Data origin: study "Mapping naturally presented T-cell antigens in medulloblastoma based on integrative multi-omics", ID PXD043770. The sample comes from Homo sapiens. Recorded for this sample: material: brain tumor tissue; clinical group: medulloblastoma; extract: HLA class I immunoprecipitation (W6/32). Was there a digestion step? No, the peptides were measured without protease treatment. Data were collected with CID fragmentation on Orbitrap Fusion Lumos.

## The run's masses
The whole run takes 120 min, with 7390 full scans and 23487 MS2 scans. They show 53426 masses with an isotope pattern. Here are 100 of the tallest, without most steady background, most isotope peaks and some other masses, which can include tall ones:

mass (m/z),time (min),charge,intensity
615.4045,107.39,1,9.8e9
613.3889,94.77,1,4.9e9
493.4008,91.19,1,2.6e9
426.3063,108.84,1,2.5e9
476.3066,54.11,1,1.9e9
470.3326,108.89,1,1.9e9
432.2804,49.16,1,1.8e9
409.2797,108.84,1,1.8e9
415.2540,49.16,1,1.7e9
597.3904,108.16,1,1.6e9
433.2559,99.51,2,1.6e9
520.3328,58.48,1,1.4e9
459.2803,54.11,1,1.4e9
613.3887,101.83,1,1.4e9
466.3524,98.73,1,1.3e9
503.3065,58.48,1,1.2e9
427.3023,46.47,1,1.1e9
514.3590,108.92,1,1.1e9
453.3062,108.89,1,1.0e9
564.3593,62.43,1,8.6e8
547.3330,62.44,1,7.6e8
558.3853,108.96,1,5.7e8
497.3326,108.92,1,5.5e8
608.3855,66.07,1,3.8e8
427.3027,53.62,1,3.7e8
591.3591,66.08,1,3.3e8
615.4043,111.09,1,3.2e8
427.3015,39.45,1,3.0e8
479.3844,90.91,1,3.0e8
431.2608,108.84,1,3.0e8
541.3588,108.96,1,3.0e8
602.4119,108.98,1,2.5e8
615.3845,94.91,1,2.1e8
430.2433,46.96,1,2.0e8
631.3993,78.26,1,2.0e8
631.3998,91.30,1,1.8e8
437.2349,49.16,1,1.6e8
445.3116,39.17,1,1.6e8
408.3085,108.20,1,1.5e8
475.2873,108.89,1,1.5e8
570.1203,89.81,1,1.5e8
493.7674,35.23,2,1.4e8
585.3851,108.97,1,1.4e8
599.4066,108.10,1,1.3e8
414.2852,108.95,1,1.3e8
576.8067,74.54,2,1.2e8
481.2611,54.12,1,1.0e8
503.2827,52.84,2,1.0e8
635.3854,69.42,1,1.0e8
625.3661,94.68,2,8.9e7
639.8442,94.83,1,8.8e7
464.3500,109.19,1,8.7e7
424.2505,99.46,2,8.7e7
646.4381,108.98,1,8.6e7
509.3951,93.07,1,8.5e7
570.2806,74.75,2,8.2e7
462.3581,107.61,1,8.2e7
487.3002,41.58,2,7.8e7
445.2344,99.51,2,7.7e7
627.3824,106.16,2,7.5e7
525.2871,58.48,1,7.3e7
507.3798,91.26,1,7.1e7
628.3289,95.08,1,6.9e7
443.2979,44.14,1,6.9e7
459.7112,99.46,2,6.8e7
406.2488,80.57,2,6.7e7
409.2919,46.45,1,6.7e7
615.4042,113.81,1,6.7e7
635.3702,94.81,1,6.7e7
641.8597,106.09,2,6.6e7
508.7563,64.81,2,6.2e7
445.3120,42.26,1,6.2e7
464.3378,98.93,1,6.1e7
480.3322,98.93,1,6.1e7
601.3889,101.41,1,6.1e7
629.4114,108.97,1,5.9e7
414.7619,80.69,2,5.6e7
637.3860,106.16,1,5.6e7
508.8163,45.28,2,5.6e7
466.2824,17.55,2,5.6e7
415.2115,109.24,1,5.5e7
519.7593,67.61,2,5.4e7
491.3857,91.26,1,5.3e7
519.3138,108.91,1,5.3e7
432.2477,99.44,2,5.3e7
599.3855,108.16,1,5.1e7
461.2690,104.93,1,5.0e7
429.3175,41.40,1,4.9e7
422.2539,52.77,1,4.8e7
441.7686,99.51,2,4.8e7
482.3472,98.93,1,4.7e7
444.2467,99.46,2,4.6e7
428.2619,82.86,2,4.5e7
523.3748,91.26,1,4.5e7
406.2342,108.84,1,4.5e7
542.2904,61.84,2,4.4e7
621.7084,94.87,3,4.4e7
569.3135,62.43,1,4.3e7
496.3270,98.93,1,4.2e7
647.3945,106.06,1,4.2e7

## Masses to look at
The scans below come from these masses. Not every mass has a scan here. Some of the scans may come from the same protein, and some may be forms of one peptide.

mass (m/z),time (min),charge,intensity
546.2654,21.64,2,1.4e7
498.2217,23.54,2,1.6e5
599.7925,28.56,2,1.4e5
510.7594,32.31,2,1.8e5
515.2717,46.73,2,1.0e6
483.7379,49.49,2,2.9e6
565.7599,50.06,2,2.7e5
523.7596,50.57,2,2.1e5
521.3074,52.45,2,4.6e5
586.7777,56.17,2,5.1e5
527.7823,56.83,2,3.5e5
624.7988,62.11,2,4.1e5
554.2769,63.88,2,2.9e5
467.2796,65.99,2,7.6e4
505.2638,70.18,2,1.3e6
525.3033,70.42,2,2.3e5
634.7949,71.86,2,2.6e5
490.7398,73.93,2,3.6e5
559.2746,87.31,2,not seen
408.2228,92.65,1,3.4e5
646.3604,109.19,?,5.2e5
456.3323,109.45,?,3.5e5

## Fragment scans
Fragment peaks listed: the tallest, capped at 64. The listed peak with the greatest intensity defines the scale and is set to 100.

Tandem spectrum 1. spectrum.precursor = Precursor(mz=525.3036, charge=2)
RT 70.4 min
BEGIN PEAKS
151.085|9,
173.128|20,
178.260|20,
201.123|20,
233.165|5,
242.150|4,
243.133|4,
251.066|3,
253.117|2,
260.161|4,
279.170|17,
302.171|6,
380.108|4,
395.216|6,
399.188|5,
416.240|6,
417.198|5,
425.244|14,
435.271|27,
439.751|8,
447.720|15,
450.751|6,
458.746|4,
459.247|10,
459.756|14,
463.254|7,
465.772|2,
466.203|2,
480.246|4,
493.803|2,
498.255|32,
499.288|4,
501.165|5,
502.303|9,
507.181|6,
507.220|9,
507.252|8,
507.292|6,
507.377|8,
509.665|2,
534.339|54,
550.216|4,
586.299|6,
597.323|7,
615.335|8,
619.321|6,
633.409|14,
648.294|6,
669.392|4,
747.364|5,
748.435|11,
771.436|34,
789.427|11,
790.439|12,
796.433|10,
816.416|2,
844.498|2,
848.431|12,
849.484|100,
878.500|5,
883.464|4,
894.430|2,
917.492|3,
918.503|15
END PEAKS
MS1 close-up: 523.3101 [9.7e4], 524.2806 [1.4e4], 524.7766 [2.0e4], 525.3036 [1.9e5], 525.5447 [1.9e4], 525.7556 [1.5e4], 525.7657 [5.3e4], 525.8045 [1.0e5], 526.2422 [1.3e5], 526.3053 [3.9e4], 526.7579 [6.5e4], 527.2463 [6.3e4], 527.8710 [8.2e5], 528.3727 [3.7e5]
Peptide: TVTDVVRFI [almost certain]
Protein: Scm-like with four MBT domains protein 2 (SFMBT2, Q5VUG0)
Fragment ions:
y2 279.170
y3 435.271
y4 534.339
y5 633.409
y6 748.435
y7 849.484
y7 2+ 425.244
b2 201.123
b3 302.171
b4 417.198
b6 615.335
b7 771.436
b8 918.503
b8 2+ 459.756
y7-H2O 2+ 416.240
y8-H2O 2+ 465.772
b4-H2O 399.188
b5-H2O 498.255
b6-H2O 597.323
b8-H2O 2+ 450.751
a2 173.128

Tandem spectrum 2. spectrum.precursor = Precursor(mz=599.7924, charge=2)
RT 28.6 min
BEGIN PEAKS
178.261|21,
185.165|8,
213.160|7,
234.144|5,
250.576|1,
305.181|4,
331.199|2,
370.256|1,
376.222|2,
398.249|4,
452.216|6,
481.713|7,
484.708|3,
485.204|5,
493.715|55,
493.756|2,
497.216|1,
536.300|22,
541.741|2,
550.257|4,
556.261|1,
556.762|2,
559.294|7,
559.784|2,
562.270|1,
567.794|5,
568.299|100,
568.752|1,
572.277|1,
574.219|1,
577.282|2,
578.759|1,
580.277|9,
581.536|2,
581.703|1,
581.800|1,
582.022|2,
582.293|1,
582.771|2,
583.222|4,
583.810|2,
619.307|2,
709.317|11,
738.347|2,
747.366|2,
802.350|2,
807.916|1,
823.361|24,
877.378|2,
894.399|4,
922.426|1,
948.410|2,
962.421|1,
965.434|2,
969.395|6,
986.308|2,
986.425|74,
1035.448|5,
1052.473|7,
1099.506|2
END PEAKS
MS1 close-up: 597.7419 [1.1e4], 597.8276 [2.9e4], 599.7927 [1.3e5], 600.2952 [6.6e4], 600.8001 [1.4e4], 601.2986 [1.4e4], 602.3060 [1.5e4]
Peptide: VIYNEQM[Oxidation]ASK [almost certain]
Protein: Thiol S-methyltransferase TMT1A (TMT1A, Q9H8H3)
Fragment ions:
y2 234.144
y3 305.181
y4 452.216
y5 580.277
y6 709.317
y7 823.361
y8 986.425
y8 2+ 493.715
y9 1099.506
y9 2+ 550.257
b2 213.160
b3 376.222
b5 619.307
b6 747.366
b7 894.399
b8 965.434
b9 1052.473
y5-H2O 562.270
y8-CH4SO 922.426
y8-NH3 969.395
y8-H2O 2+ 484.708
y8-NH3 2+ 485.204
y9-NH3 2+ 541.741
b7-NH3 877.378
b8-NH3 948.410
b9-NH3 1035.448
a2 185.165
p-CH4SO 2+ 567.794

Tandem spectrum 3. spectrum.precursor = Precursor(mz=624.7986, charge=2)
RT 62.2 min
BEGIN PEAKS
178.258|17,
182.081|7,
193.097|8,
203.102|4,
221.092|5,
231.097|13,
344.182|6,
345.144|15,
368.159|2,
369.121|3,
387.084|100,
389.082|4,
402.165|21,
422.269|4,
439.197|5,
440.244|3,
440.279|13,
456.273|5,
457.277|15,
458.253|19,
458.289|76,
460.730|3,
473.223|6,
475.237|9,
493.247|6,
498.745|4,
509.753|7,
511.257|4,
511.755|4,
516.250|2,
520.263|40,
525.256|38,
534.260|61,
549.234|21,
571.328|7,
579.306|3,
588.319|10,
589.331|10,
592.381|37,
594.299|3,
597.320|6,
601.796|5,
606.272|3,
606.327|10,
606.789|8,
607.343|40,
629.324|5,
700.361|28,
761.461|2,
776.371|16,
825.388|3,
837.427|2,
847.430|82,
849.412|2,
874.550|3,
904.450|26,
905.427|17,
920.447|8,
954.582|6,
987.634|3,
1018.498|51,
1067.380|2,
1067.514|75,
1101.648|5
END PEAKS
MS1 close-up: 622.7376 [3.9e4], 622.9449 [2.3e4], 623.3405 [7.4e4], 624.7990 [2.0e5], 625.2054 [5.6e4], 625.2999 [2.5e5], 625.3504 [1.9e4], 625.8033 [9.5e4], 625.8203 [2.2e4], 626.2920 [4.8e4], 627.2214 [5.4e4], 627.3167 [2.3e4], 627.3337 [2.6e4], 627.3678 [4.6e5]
Peptide: TELERAFGYY [almost certain]
Protein: Serine/arginine-rich splicing factor 3 (SRSF3, P84103)
Fragment ions:
y1 182.081
y2 345.144
y3 402.165
y4 549.234
y6 776.371
y8 1018.498
y8 2+ 509.753
b2 231.097
b3 344.182
b4 473.223
b5 629.324
b6 700.361
b7 847.430
b8 904.450
b9 1067.514
b9 2+ 534.260
b9-H2O 2+ 525.256
a2 203.102
internal GY-CO 193.097
internal GY 221.092
internal FGY 368.159
internal AFGY 439.197

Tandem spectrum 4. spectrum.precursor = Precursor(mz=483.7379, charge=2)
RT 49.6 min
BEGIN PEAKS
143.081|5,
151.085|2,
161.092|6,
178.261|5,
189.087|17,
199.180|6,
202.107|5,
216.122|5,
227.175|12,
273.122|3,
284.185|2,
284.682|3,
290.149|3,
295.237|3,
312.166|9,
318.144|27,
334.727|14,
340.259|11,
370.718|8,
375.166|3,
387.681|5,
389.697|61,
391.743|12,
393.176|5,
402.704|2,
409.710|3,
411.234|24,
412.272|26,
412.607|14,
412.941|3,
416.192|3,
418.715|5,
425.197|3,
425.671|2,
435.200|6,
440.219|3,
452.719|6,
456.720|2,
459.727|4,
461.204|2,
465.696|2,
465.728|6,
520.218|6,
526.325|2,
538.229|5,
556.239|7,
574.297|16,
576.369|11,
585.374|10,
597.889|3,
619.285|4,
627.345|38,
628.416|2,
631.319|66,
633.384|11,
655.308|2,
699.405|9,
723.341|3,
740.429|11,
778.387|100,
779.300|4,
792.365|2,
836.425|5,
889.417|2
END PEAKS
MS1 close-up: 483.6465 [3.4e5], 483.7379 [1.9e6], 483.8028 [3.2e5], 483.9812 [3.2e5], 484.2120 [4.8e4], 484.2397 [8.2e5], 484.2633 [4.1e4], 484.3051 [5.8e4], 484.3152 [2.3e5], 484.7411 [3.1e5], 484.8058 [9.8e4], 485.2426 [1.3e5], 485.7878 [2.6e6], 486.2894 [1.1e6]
Peptide: STFGYVHGV [almost certain]
Protein: V-type proton ATPase catalytic subunit A (ATP6V1A, P38606)
Fragment ions:
y3 312.166
y4 411.234
y5 574.297
y6 631.319
y7 778.387
y7 2+ 389.697
y8 2+ 440.219
b2 189.087
b4 393.176
b5 556.239
b6 655.308
b7 792.365
b8 2+ 425.197
b3-H2O 318.144
b4-H2O 375.166
b5-H2O 538.229
b7-H2O 2+ 387.681
b8-H2O 2+ 416.192
a2 161.092

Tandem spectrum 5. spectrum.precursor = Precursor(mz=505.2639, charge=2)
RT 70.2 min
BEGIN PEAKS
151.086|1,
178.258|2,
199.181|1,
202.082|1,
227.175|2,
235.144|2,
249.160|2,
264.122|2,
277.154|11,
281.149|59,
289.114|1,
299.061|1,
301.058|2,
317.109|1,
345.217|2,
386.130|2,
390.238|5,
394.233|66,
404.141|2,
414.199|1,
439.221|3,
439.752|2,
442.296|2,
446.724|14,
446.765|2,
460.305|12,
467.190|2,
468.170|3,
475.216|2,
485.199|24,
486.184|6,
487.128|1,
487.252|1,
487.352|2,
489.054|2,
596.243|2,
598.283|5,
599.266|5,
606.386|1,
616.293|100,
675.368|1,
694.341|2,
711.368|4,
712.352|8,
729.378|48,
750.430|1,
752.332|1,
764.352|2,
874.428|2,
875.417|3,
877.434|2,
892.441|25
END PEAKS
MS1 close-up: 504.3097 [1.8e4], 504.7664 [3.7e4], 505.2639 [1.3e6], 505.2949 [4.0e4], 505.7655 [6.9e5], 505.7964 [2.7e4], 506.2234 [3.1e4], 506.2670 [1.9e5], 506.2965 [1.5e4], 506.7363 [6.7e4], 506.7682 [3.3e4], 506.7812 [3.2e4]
Peptide: SNSDVIIYV [almost certain]
Protein: V-type proton ATPase catalytic subunit A (ATP6V1A, P38606)
Fragment ions:
y2 281.149
y3 394.233
y5 606.386
b2 202.082
b3 289.114
b4 404.141
b6 616.293
b7 729.378
b8 892.441
b4-H2O 386.130
b5-H2O 485.199
b5-NH3 486.184
b6-H2O 598.283
b6-NH3 599.266
b7-H2O 711.368
b7-NH3 712.352
b8-H2O 874.428
b8-NH3 875.417
internal II-CO 199.181
internal II 227.175
internal IY-CO 249.160
internal IY 277.154
internal NSD 317.109
internal IIY 390.238

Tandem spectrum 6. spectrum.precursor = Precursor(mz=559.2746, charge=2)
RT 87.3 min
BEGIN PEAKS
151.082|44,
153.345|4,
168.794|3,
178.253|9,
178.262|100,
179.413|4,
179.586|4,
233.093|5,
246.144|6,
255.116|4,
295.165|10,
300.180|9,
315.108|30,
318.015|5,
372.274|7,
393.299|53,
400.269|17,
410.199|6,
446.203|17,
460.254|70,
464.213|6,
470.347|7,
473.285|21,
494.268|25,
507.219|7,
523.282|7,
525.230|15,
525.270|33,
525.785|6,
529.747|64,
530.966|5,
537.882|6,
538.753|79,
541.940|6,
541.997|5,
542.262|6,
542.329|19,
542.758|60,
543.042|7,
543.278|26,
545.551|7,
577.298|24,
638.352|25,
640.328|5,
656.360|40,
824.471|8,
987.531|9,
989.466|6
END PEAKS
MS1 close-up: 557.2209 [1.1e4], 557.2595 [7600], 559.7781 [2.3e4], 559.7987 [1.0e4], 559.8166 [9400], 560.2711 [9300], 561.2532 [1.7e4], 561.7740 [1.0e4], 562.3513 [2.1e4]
Peptide: unidentified

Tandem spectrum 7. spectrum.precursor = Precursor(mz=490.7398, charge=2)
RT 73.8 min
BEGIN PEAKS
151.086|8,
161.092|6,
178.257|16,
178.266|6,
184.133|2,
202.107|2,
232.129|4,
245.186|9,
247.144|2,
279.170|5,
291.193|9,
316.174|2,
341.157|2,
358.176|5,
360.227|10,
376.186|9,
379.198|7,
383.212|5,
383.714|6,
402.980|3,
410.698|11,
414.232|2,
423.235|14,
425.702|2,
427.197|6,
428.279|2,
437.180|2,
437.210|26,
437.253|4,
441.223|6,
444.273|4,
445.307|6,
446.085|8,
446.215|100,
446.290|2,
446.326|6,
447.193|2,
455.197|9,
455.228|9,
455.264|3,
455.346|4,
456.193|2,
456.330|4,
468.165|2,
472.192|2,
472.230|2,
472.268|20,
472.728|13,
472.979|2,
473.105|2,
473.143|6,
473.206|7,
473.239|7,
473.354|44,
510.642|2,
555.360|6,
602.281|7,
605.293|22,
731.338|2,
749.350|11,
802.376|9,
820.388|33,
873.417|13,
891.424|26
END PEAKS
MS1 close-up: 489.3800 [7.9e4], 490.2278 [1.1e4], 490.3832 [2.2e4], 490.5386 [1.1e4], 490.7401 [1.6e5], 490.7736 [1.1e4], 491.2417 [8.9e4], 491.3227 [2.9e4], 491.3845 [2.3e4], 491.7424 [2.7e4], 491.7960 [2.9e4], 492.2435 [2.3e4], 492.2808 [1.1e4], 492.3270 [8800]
Peptide: EVFPEFAAA [almost certain]
Protein: UDP-N-acetylglucosamine--peptide N-acetylglucosaminyltransferase 110 kDa subunit (OGT, O15294)
Fragment ions:
y2 161.092
y3 232.129
y4 379.198
y6 605.293
b3 376.186
b4 473.239
b5 602.281
b6 749.350
b7 820.388
b8 891.424
b3-H2O 358.176
b4-H2O 455.228
b6-H2O 731.338
b7-H2O 802.376
b8-H2O 873.417

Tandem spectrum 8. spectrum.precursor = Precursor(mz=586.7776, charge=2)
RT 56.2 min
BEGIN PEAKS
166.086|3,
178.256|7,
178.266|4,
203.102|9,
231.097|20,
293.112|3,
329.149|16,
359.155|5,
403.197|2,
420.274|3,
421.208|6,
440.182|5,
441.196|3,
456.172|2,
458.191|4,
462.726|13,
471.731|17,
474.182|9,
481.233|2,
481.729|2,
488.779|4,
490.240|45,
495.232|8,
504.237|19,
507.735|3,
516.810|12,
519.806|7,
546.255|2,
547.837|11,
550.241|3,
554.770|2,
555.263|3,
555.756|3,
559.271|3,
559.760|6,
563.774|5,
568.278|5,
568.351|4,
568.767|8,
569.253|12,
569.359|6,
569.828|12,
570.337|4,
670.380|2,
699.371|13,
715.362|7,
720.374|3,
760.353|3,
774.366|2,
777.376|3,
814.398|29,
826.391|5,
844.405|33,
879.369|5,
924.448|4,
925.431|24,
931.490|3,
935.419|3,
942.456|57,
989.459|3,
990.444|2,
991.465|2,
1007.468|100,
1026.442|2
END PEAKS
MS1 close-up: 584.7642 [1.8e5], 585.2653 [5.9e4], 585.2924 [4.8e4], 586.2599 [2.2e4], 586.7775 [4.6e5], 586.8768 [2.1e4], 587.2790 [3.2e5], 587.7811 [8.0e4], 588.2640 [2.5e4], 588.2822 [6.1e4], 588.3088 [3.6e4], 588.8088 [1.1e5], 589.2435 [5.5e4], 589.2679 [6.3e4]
Peptide: TEQDLKEYF [almost certain]
Protein: TAR DNA-binding protein 43 (TARDBP, Q13148)
Fragment ions:
y1 166.086
y2 329.149
y3 458.191
y5 699.371
y6 814.398
y7 942.456
y7 2+ 471.731
b2 231.097
b3 359.155
b4 474.182
b6 715.362
b7 844.405
b8 1007.468
b8 2+ 504.237
y3-H2O 440.182
y4-H2O 568.278
y7-H2O 924.448
y7-NH3 925.431
y7-H2O 2+ 462.726
b4-H2O 456.172
b5-H2O 569.253
b7-H2O 826.391
b8-H2O 989.459
b8-NH3 990.444
b8-H2O 2+ 495.232
a2 203.102
internal EY 293.112
internal KEY-H2O 403.197
internal KEY 421.208

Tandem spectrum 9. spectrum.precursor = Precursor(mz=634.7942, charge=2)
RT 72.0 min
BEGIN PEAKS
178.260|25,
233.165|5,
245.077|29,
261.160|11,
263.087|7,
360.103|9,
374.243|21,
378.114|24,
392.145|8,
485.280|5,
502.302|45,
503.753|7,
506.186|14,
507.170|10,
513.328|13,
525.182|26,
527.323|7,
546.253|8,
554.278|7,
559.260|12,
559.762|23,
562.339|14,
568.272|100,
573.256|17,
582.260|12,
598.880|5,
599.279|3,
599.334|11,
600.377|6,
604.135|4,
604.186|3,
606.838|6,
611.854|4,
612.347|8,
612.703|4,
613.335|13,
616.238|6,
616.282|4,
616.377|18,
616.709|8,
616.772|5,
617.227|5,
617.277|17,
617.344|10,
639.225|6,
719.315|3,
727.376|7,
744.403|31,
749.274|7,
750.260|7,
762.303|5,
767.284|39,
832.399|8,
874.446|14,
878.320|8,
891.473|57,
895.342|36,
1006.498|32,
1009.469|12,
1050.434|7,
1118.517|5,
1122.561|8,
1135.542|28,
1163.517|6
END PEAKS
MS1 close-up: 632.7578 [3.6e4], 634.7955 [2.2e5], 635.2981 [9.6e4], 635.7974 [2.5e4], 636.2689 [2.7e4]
Peptide: FLLQQNFDED [almost certain]
Protein: UV excision repair protein RAD23 homolog B (RAD23B, P54727)
Fragment ions:
y2 263.087
y3 378.114
y4 525.182
y5 639.225
y6 767.284
y7 895.342
b2 261.160
b3 374.243
b4 502.302
b6 744.403
b7 891.473
b8 1006.498
b9 1135.542
y2-H2O 245.077
y3-H2O 360.103
y4-H2O 507.170
y6-H2O 749.274
y6-NH3 750.260
y7-NH3 878.320
b4-NH3 485.280
b5-H2O 612.347
b5-NH3 613.335
b6-NH3 727.376
b7-NH3 874.446
b9-NH3 1118.517
a2 233.165
internal FDE 392.145
internal NFDE 506.186

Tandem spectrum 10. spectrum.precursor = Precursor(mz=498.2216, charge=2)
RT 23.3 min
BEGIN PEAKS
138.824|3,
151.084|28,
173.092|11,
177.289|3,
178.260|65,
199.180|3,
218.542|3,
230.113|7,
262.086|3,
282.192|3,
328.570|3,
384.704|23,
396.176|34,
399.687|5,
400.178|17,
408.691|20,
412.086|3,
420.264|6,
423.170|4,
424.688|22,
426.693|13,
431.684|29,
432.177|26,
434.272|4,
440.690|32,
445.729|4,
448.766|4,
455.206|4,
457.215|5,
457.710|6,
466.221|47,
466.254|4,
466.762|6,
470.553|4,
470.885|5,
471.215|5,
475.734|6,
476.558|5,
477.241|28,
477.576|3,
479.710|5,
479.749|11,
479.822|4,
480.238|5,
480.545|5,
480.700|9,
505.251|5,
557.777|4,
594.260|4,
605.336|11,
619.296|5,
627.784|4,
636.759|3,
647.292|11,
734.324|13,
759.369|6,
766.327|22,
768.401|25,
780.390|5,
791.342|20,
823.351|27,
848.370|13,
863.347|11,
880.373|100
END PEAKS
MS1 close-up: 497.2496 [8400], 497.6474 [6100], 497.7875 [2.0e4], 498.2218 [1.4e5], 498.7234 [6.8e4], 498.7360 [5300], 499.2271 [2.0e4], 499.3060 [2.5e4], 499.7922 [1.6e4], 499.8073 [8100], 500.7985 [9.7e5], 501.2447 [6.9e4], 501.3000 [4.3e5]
Peptide: FGGSRNM[Oxidation]GGP [almost certain]
Protein: Heterogeneous nuclear ribonucleoproteins A2/B1 (HNRNPA2B1, P22626)
Fragment ions:
y2 173.092
y3 230.113
y6 647.292
y7 734.324
y8 791.342
y8 2+ 396.176
y9 848.370
y9 2+ 424.688
b5 505.251
b6 619.296
b7 766.327
b8 823.351
b9 880.373
b9 2+ 440.690
b9-NH3 863.347
b9-H2O 2+ 431.684
b9-NH3 2+ 432.177
p-CH4SO 2+ 466.221
internal NM[Oxidation] 262.086

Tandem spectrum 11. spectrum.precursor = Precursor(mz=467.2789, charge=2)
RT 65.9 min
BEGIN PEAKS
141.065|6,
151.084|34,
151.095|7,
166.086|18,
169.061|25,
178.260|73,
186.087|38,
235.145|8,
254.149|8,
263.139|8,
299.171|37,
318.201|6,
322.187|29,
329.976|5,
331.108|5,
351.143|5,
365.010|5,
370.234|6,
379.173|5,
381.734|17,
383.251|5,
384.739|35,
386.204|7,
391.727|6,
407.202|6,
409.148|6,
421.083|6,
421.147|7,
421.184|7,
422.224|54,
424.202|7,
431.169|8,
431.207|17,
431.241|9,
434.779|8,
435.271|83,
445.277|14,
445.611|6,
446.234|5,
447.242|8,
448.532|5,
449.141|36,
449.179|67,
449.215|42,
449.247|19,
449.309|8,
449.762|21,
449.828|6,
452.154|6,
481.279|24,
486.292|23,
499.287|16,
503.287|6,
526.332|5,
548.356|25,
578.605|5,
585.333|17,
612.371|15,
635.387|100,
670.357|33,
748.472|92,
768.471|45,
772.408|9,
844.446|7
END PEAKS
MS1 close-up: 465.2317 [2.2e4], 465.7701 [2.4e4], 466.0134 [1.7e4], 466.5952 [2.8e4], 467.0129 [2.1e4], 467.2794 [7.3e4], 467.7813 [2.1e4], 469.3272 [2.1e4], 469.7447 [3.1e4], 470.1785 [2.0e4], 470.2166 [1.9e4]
Peptide: GQISIIRF [almost certain]
Protein: BOS complex subunit NOMO1 (NOMO1, Q15155) (or a close relative)
Fragment ions:
y1 166.086
y2 322.187
y3 435.271
y4 548.356
y5 635.387
y5 2+ 318.201
y6 748.472
b2 186.087
b3 299.171
b4 386.204
b5 499.287
b6 612.371
b7 768.471
b7 2+ 384.739
b2-NH3 169.061
b5-H2O 481.279

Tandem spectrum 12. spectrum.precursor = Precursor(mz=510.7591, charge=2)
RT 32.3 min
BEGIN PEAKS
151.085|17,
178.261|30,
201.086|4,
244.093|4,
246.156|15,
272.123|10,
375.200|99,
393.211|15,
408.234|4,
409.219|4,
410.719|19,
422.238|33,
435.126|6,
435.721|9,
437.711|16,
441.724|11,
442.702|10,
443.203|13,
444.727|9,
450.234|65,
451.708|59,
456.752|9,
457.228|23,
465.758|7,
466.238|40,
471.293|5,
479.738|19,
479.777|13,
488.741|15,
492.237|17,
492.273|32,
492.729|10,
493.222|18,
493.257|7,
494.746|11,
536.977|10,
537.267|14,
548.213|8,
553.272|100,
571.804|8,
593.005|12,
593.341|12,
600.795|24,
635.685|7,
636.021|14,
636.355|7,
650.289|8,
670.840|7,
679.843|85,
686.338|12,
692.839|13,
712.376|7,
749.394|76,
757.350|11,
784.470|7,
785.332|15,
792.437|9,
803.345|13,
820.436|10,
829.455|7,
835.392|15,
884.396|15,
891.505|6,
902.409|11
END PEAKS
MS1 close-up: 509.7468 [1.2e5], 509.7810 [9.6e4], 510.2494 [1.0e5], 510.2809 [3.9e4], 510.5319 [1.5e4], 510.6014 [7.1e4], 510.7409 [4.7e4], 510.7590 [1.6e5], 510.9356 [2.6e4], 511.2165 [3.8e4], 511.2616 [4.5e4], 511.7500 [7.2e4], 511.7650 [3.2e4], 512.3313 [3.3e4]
Peptide: EAAPVSGYRA [almost certain]
Protein: PAS domain-containing serine/threonine-protein kinase (PASK, Q96RG2)
Fragment ions:
y2 246.156
y3 409.219
y4 466.238
y5 553.272
y7 749.394
y7 2+ 375.200
y8 820.436
y8 2+ 410.719
b2 201.086
b3 272.123
b5-H2O 450.234
b6-H2O 537.267
b8-H2O 757.350
b9-H2O 2+ 457.228

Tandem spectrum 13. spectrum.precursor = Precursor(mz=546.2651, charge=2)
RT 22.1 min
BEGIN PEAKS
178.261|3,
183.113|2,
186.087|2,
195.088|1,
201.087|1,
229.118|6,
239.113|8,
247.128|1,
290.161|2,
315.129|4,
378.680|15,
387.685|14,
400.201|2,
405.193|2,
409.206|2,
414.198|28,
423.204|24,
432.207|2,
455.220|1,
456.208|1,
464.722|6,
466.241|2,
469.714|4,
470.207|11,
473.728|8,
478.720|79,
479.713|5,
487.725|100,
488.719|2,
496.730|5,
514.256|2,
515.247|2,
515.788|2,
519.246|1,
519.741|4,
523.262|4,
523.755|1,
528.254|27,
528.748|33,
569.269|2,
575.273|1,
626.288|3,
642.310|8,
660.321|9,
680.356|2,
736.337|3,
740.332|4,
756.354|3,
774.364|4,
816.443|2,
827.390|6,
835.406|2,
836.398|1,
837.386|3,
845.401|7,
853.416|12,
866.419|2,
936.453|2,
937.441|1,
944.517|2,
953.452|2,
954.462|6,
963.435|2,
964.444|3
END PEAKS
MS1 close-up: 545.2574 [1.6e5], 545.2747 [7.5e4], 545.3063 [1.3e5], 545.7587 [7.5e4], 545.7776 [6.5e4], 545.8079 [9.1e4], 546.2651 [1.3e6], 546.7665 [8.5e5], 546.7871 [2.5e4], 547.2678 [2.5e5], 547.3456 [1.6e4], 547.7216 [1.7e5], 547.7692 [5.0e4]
Peptide: HTINGHNAEV [almost certain]
Protein: Heterogeneous nuclear ribonucleoproteins A2/B1 (HNRNPA2B1, P22626)
Fragment ions:
y2 247.128
y4 432.207
y5 569.269
y6 626.288
y7 740.332
y8 853.416
y9 954.462
b2 239.113
b4 466.241
b5 523.262
b6 660.321
b7 774.364
b7 2+ 387.685
b8 845.401
b8 2+ 423.204
b9 2+ 487.725
y2-H2O 229.118
y4-H2O 414.198
y8-H2O 835.406
y9-H2O 936.453
y9-NH3 937.441
b6-H2O 642.310
b7-H2O 756.354
b7-H2O 2+ 378.680
b8-H2O 827.390
b9-H2O 2+ 478.720
internal NA 186.087
internal GH 195.088
internal AE 201.087
internal NAE 315.129

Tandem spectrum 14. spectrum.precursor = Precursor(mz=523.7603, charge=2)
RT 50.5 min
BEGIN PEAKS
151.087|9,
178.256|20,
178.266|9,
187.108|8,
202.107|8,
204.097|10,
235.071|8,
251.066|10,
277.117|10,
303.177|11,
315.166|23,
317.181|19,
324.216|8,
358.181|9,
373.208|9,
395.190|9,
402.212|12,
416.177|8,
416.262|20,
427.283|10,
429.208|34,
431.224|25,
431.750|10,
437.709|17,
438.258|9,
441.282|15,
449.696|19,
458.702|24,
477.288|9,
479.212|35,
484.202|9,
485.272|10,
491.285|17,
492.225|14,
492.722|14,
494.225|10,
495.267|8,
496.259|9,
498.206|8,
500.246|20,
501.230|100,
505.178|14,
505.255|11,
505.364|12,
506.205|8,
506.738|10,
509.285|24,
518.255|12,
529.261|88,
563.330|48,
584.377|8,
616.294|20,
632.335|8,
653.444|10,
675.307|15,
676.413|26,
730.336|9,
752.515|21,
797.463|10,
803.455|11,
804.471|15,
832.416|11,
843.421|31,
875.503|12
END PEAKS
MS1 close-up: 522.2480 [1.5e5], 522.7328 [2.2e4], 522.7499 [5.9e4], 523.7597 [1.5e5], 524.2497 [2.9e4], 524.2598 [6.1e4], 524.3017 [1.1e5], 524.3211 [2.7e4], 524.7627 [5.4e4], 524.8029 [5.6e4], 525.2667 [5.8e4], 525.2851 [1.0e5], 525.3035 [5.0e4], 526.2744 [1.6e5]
Peptide: DVSNISNINA [almost certain]
Protein: DNA topoisomerase 2-binding protein 1 (TOPBP1, Q92547)
Fragment ions:
y2 204.097
y3 317.181
y4 431.224
y5 518.255
y8 832.416
b4 416.177
b5 529.261
b6 616.294
b7 730.336
b8 843.421
y5-H2O 500.246
y5-NH3 501.230
a2 187.108
internal SNI 315.166
internal NISN 429.208

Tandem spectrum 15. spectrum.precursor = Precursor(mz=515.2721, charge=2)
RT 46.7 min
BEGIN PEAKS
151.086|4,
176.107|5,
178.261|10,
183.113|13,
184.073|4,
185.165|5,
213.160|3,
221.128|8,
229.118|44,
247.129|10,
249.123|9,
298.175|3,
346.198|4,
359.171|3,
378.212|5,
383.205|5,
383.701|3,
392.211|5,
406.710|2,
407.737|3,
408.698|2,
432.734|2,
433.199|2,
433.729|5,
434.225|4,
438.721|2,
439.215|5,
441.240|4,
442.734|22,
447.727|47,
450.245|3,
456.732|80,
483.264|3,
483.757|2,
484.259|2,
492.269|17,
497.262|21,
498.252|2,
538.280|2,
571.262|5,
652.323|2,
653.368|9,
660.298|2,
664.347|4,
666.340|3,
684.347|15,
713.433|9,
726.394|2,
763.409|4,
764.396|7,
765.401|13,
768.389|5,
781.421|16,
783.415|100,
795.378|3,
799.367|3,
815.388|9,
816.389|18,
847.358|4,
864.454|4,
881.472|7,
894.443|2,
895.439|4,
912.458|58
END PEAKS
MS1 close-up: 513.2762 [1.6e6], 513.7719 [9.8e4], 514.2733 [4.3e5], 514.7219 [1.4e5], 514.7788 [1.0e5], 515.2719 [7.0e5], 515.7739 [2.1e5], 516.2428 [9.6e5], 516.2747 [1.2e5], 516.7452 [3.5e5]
Peptide: FTQGHIVEV [almost certain]
Protein: Dynein regulatory complex protein 11 (IQCA1, Q86XH1)
Fragment ions:
y2 247.129
y3 346.198
y6 653.368
y7 781.421
b2 249.123
b5 571.262
b6 684.347
b7 783.415
b7 2+ 392.211
b8 912.458
b8 2+ 456.732
y2-H2O 229.118
y7-H2O 763.409
y7-NH3 764.396
y8-H2O 864.454
y8-H2O 2+ 432.734
b3-H2O 359.171
b6-H2O 666.340
b7-H2O 765.401
b7-H2O 2+ 383.205
b7-NH3 2+ 383.701
b8-H2O 894.443
b8-NH3 895.439
b8-H2O 2+ 447.727
a2 221.128
internal IV-CO 185.165
internal IV 213.160

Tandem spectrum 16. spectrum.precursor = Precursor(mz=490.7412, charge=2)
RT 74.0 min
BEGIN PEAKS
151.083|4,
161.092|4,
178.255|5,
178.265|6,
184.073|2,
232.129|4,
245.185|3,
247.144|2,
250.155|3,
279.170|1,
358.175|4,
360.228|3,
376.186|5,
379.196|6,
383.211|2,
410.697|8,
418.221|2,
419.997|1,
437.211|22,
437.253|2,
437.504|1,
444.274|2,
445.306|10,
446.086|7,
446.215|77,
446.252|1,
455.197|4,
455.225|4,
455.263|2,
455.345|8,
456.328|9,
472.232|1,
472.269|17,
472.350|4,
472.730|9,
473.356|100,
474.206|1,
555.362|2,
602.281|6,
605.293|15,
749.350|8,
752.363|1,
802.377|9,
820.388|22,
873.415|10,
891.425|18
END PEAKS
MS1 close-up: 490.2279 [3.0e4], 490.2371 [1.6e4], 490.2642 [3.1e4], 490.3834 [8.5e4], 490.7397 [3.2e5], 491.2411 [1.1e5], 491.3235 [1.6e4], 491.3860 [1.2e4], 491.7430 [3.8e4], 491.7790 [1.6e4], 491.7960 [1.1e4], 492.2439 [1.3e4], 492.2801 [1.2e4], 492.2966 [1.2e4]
The same precursor as scan 7 and at about the same time. Shared peaks include that scan's b5, b6, b7, b8, y2, y3, y4 and y6.
Peptide: EVFPEFAAA [almost certain]
Protein: UDP-N-acetylglucosamine--peptide N-acetylglucosaminyltransferase 110 kDa subunit (OGT, O15294)
Fragment ions:
y2 161.092
y3 232.129
y4 379.196
y6 605.293
y7 752.363
b3 376.186
b5 602.281
b6 749.350
b7 820.388
b8 891.425
b3-H2O 358.175
b4-H2O 455.225
b7-H2O 802.377
b8-H2O 873.415

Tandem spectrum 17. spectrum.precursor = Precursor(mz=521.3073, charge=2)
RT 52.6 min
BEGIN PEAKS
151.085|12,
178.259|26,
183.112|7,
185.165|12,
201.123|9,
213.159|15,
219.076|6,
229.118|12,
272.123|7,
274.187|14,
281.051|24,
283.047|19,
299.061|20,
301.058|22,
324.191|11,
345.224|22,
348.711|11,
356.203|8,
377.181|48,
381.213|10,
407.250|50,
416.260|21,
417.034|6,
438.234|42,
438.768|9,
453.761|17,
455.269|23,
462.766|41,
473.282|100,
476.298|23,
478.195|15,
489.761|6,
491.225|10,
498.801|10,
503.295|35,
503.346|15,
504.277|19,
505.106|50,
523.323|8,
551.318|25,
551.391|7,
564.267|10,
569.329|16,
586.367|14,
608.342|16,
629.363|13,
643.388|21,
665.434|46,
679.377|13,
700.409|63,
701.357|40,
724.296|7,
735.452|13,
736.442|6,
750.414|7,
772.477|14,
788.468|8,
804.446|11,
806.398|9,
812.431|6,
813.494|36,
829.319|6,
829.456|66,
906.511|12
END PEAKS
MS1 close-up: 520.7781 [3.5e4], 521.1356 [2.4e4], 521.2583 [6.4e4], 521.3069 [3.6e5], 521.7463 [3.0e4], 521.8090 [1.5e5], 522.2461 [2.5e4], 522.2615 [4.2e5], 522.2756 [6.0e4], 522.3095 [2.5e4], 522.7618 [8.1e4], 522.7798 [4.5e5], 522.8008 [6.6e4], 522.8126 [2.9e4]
Peptide: EVIGGLGAARV [almost certain]
Protein: Mitochondrial inner membrane m-AAA protease component paraplegin (SPG7, Q9UQ90)
Fragment ions:
y2 274.187
y3 345.224
y4 416.260
y5 473.282
y6 586.367
y7 643.388
y8 700.409
y9 813.494
y9 2+ 407.250
b2 229.118
b6 569.329
b10 2+ 462.766
b3-H2O 324.191
b4-H2O 381.213
b5-H2O 438.234
b6-H2O 551.318
b7-H2O 608.342
b8-H2O 679.377
b9-H2O 750.414
b10-H2O 906.511
b10-H2O 2+ 453.761
a2 201.123
internal GAAR 356.203
Further peaks fit a co-eluting peptide: IVKPLNPNF/2 at m/z 521.31, with b2 213.159, y3 377.181, y4 491.225, b5 551.391, b6 665.434, y6 701.357, y7 829.456

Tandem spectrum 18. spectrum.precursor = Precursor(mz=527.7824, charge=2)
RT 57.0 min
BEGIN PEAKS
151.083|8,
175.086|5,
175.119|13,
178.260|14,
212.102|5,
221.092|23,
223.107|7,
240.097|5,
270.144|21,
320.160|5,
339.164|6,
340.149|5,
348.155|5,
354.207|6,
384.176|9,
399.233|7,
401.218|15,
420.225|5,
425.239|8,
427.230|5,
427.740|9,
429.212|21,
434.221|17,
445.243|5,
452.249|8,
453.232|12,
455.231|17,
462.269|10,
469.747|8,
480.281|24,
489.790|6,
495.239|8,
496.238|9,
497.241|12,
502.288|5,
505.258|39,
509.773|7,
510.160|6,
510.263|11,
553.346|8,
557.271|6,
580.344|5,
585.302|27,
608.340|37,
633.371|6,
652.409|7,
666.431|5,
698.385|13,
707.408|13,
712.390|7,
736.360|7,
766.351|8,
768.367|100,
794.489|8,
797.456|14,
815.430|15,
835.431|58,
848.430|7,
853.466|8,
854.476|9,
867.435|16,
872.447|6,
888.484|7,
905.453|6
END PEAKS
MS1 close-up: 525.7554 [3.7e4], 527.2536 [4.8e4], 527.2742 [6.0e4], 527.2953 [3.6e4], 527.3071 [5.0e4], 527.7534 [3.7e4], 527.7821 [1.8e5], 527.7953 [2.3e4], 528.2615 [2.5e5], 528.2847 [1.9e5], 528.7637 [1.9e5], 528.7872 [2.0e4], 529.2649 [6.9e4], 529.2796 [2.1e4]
Peptide: EAFVQKYGL [almost certain]
Protein: Sterol carrier protein 2 (SCP2, P22307)
Fragment ions:
y4 480.281
y5 608.340
y6 707.408
y6 2+ 354.207
y7 854.476
y7 2+ 427.740
b3 348.155
y4-H2O 462.269
b4-H2O 429.212
b5-H2O 557.271
b7-H2O 848.430
b8-H2O 905.453
b8-H2O 2+ 453.232
a3 320.160

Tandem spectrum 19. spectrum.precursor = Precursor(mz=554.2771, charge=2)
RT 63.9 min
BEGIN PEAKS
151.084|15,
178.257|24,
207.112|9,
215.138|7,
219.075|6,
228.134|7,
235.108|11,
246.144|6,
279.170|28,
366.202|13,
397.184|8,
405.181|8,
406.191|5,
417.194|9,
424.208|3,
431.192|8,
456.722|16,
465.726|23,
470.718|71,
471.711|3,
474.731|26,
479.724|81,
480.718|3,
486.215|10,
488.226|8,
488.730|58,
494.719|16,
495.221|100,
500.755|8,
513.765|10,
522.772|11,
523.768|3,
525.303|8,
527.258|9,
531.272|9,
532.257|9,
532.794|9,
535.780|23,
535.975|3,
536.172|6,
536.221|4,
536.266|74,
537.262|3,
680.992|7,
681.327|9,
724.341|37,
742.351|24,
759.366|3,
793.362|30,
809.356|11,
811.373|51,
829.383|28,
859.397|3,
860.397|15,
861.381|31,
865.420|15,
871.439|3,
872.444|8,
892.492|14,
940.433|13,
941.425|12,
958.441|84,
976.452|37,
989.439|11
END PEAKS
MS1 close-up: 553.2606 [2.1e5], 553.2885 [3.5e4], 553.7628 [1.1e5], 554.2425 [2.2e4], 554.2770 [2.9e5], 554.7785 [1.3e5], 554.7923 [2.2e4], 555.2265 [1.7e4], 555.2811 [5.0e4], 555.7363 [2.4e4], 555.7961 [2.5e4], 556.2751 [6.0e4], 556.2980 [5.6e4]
Peptide: EIFHSQSFL [almost certain]
Protein: Septin-10 (SEPTIN10, Q9P0V9)
Fragment ions:
y2 279.170
y3 366.202
y7 865.420
b4 527.258
b6 742.351
b7 829.383
b8 976.452
b8 2+ 488.730
y7-H2O 2+ 424.208
b6-H2O 724.341
b7-H2O 811.373
b7-H2O 2+ 406.191
b8-H2O 958.441
b8-H2O 2+ 479.724
a2 215.138

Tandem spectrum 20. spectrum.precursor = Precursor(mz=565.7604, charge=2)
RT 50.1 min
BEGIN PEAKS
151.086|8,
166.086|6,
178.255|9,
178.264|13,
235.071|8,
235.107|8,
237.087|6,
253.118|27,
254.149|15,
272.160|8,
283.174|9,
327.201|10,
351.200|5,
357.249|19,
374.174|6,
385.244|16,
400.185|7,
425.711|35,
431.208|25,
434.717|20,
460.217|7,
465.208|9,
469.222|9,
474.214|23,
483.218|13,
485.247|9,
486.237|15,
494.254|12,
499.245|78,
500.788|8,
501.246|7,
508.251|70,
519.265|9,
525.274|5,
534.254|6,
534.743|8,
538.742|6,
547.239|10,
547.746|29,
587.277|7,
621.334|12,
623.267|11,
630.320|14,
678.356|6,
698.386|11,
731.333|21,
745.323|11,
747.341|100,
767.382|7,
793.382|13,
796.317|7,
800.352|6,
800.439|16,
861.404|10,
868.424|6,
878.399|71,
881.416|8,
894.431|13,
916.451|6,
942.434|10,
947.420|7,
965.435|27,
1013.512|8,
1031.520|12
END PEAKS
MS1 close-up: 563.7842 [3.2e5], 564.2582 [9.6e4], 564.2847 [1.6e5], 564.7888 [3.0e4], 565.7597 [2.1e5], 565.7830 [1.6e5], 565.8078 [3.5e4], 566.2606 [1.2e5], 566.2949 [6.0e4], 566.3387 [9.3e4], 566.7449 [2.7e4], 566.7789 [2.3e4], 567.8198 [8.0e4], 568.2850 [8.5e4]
Peptide: VSREDGSFSF [highly likely]
Protein: BOS complex subunit NOMO1 (NOMO1, Q15155) (or a close relative)
Fragment ions:
y1 166.086
y2 253.118
y3 400.185
b5 587.277
b7 731.333
b8 878.399
b9 965.435
b9 2+ 483.218
y2-H2O 235.107
b9-H2O 947.420
b9-H2O 2+ 474.214

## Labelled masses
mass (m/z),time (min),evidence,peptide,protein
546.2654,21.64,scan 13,HTINGHNAEV,HNRNPA2B1
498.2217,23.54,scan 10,FGGSRNM[Oxidation]GGP,HNRNPA2B1
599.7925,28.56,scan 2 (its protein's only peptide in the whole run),VIYNEQM[Oxidation]ASK,TMT1A (rests on one peptide)
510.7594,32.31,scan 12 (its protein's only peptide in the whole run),EAAPVSGYRA,PASK (rests on one peptide)
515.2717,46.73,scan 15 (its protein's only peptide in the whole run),FTQGHIVEV,IQCA1 (rests on one peptide)
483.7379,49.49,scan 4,STFGYVHGV,ATP6V1A
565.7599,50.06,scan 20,VSREDGSFSF,NOMO1 (or a close relative)
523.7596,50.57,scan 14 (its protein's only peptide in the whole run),DVSNISNINA,TOPBP1 (rests on one peptide)
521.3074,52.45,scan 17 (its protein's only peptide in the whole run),EVIGGLGAARV,SPG7 (rests on one peptide)
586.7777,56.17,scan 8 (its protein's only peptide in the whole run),TEQDLKEYF,TARDBP (rests on one peptide)
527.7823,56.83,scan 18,EAFVQKYGL,SCP2
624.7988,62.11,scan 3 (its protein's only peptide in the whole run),TELERAFGYY,SRSF3 (rests on one peptide)
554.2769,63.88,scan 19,EIFHSQSFL,SEPTIN10
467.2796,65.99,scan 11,GQISIIRF,NOMO1 (or a close relative)
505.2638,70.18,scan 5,SNSDVIIYV,ATP6V1A
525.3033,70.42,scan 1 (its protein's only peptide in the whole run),TVTDVVRFI,SFMBT2 (rests on one peptide)
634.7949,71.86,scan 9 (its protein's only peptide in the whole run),FLLQQNFDED,RAD23B (rests on one peptide)
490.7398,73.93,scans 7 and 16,EVFPEFAAA,OGT
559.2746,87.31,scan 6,unknown,-
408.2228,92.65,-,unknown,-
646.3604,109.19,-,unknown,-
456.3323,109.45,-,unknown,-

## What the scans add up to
- Scans 4 and 5: 2 peptides of V-type proton ATPase catalytic subunit A (ATP6V1A, P38606). These scans cover residues 16-24 and 267-275 of its 617 residues.
- Scans 10 and 13: 2 peptides of Heterogeneous nuclear ribonucleoproteins A2/B1 (HNRNPA2B1, P22626). These scans cover residues 175-184 and 321-330 of its 353 residues.
- Scans 11 and 20: 2 peptides of BOS complex subunit NOMO1 (NOMO1, Q15155). These scans cover residues 272-281 and 412-419 of its 1222 residues. Each could also come from a close relative.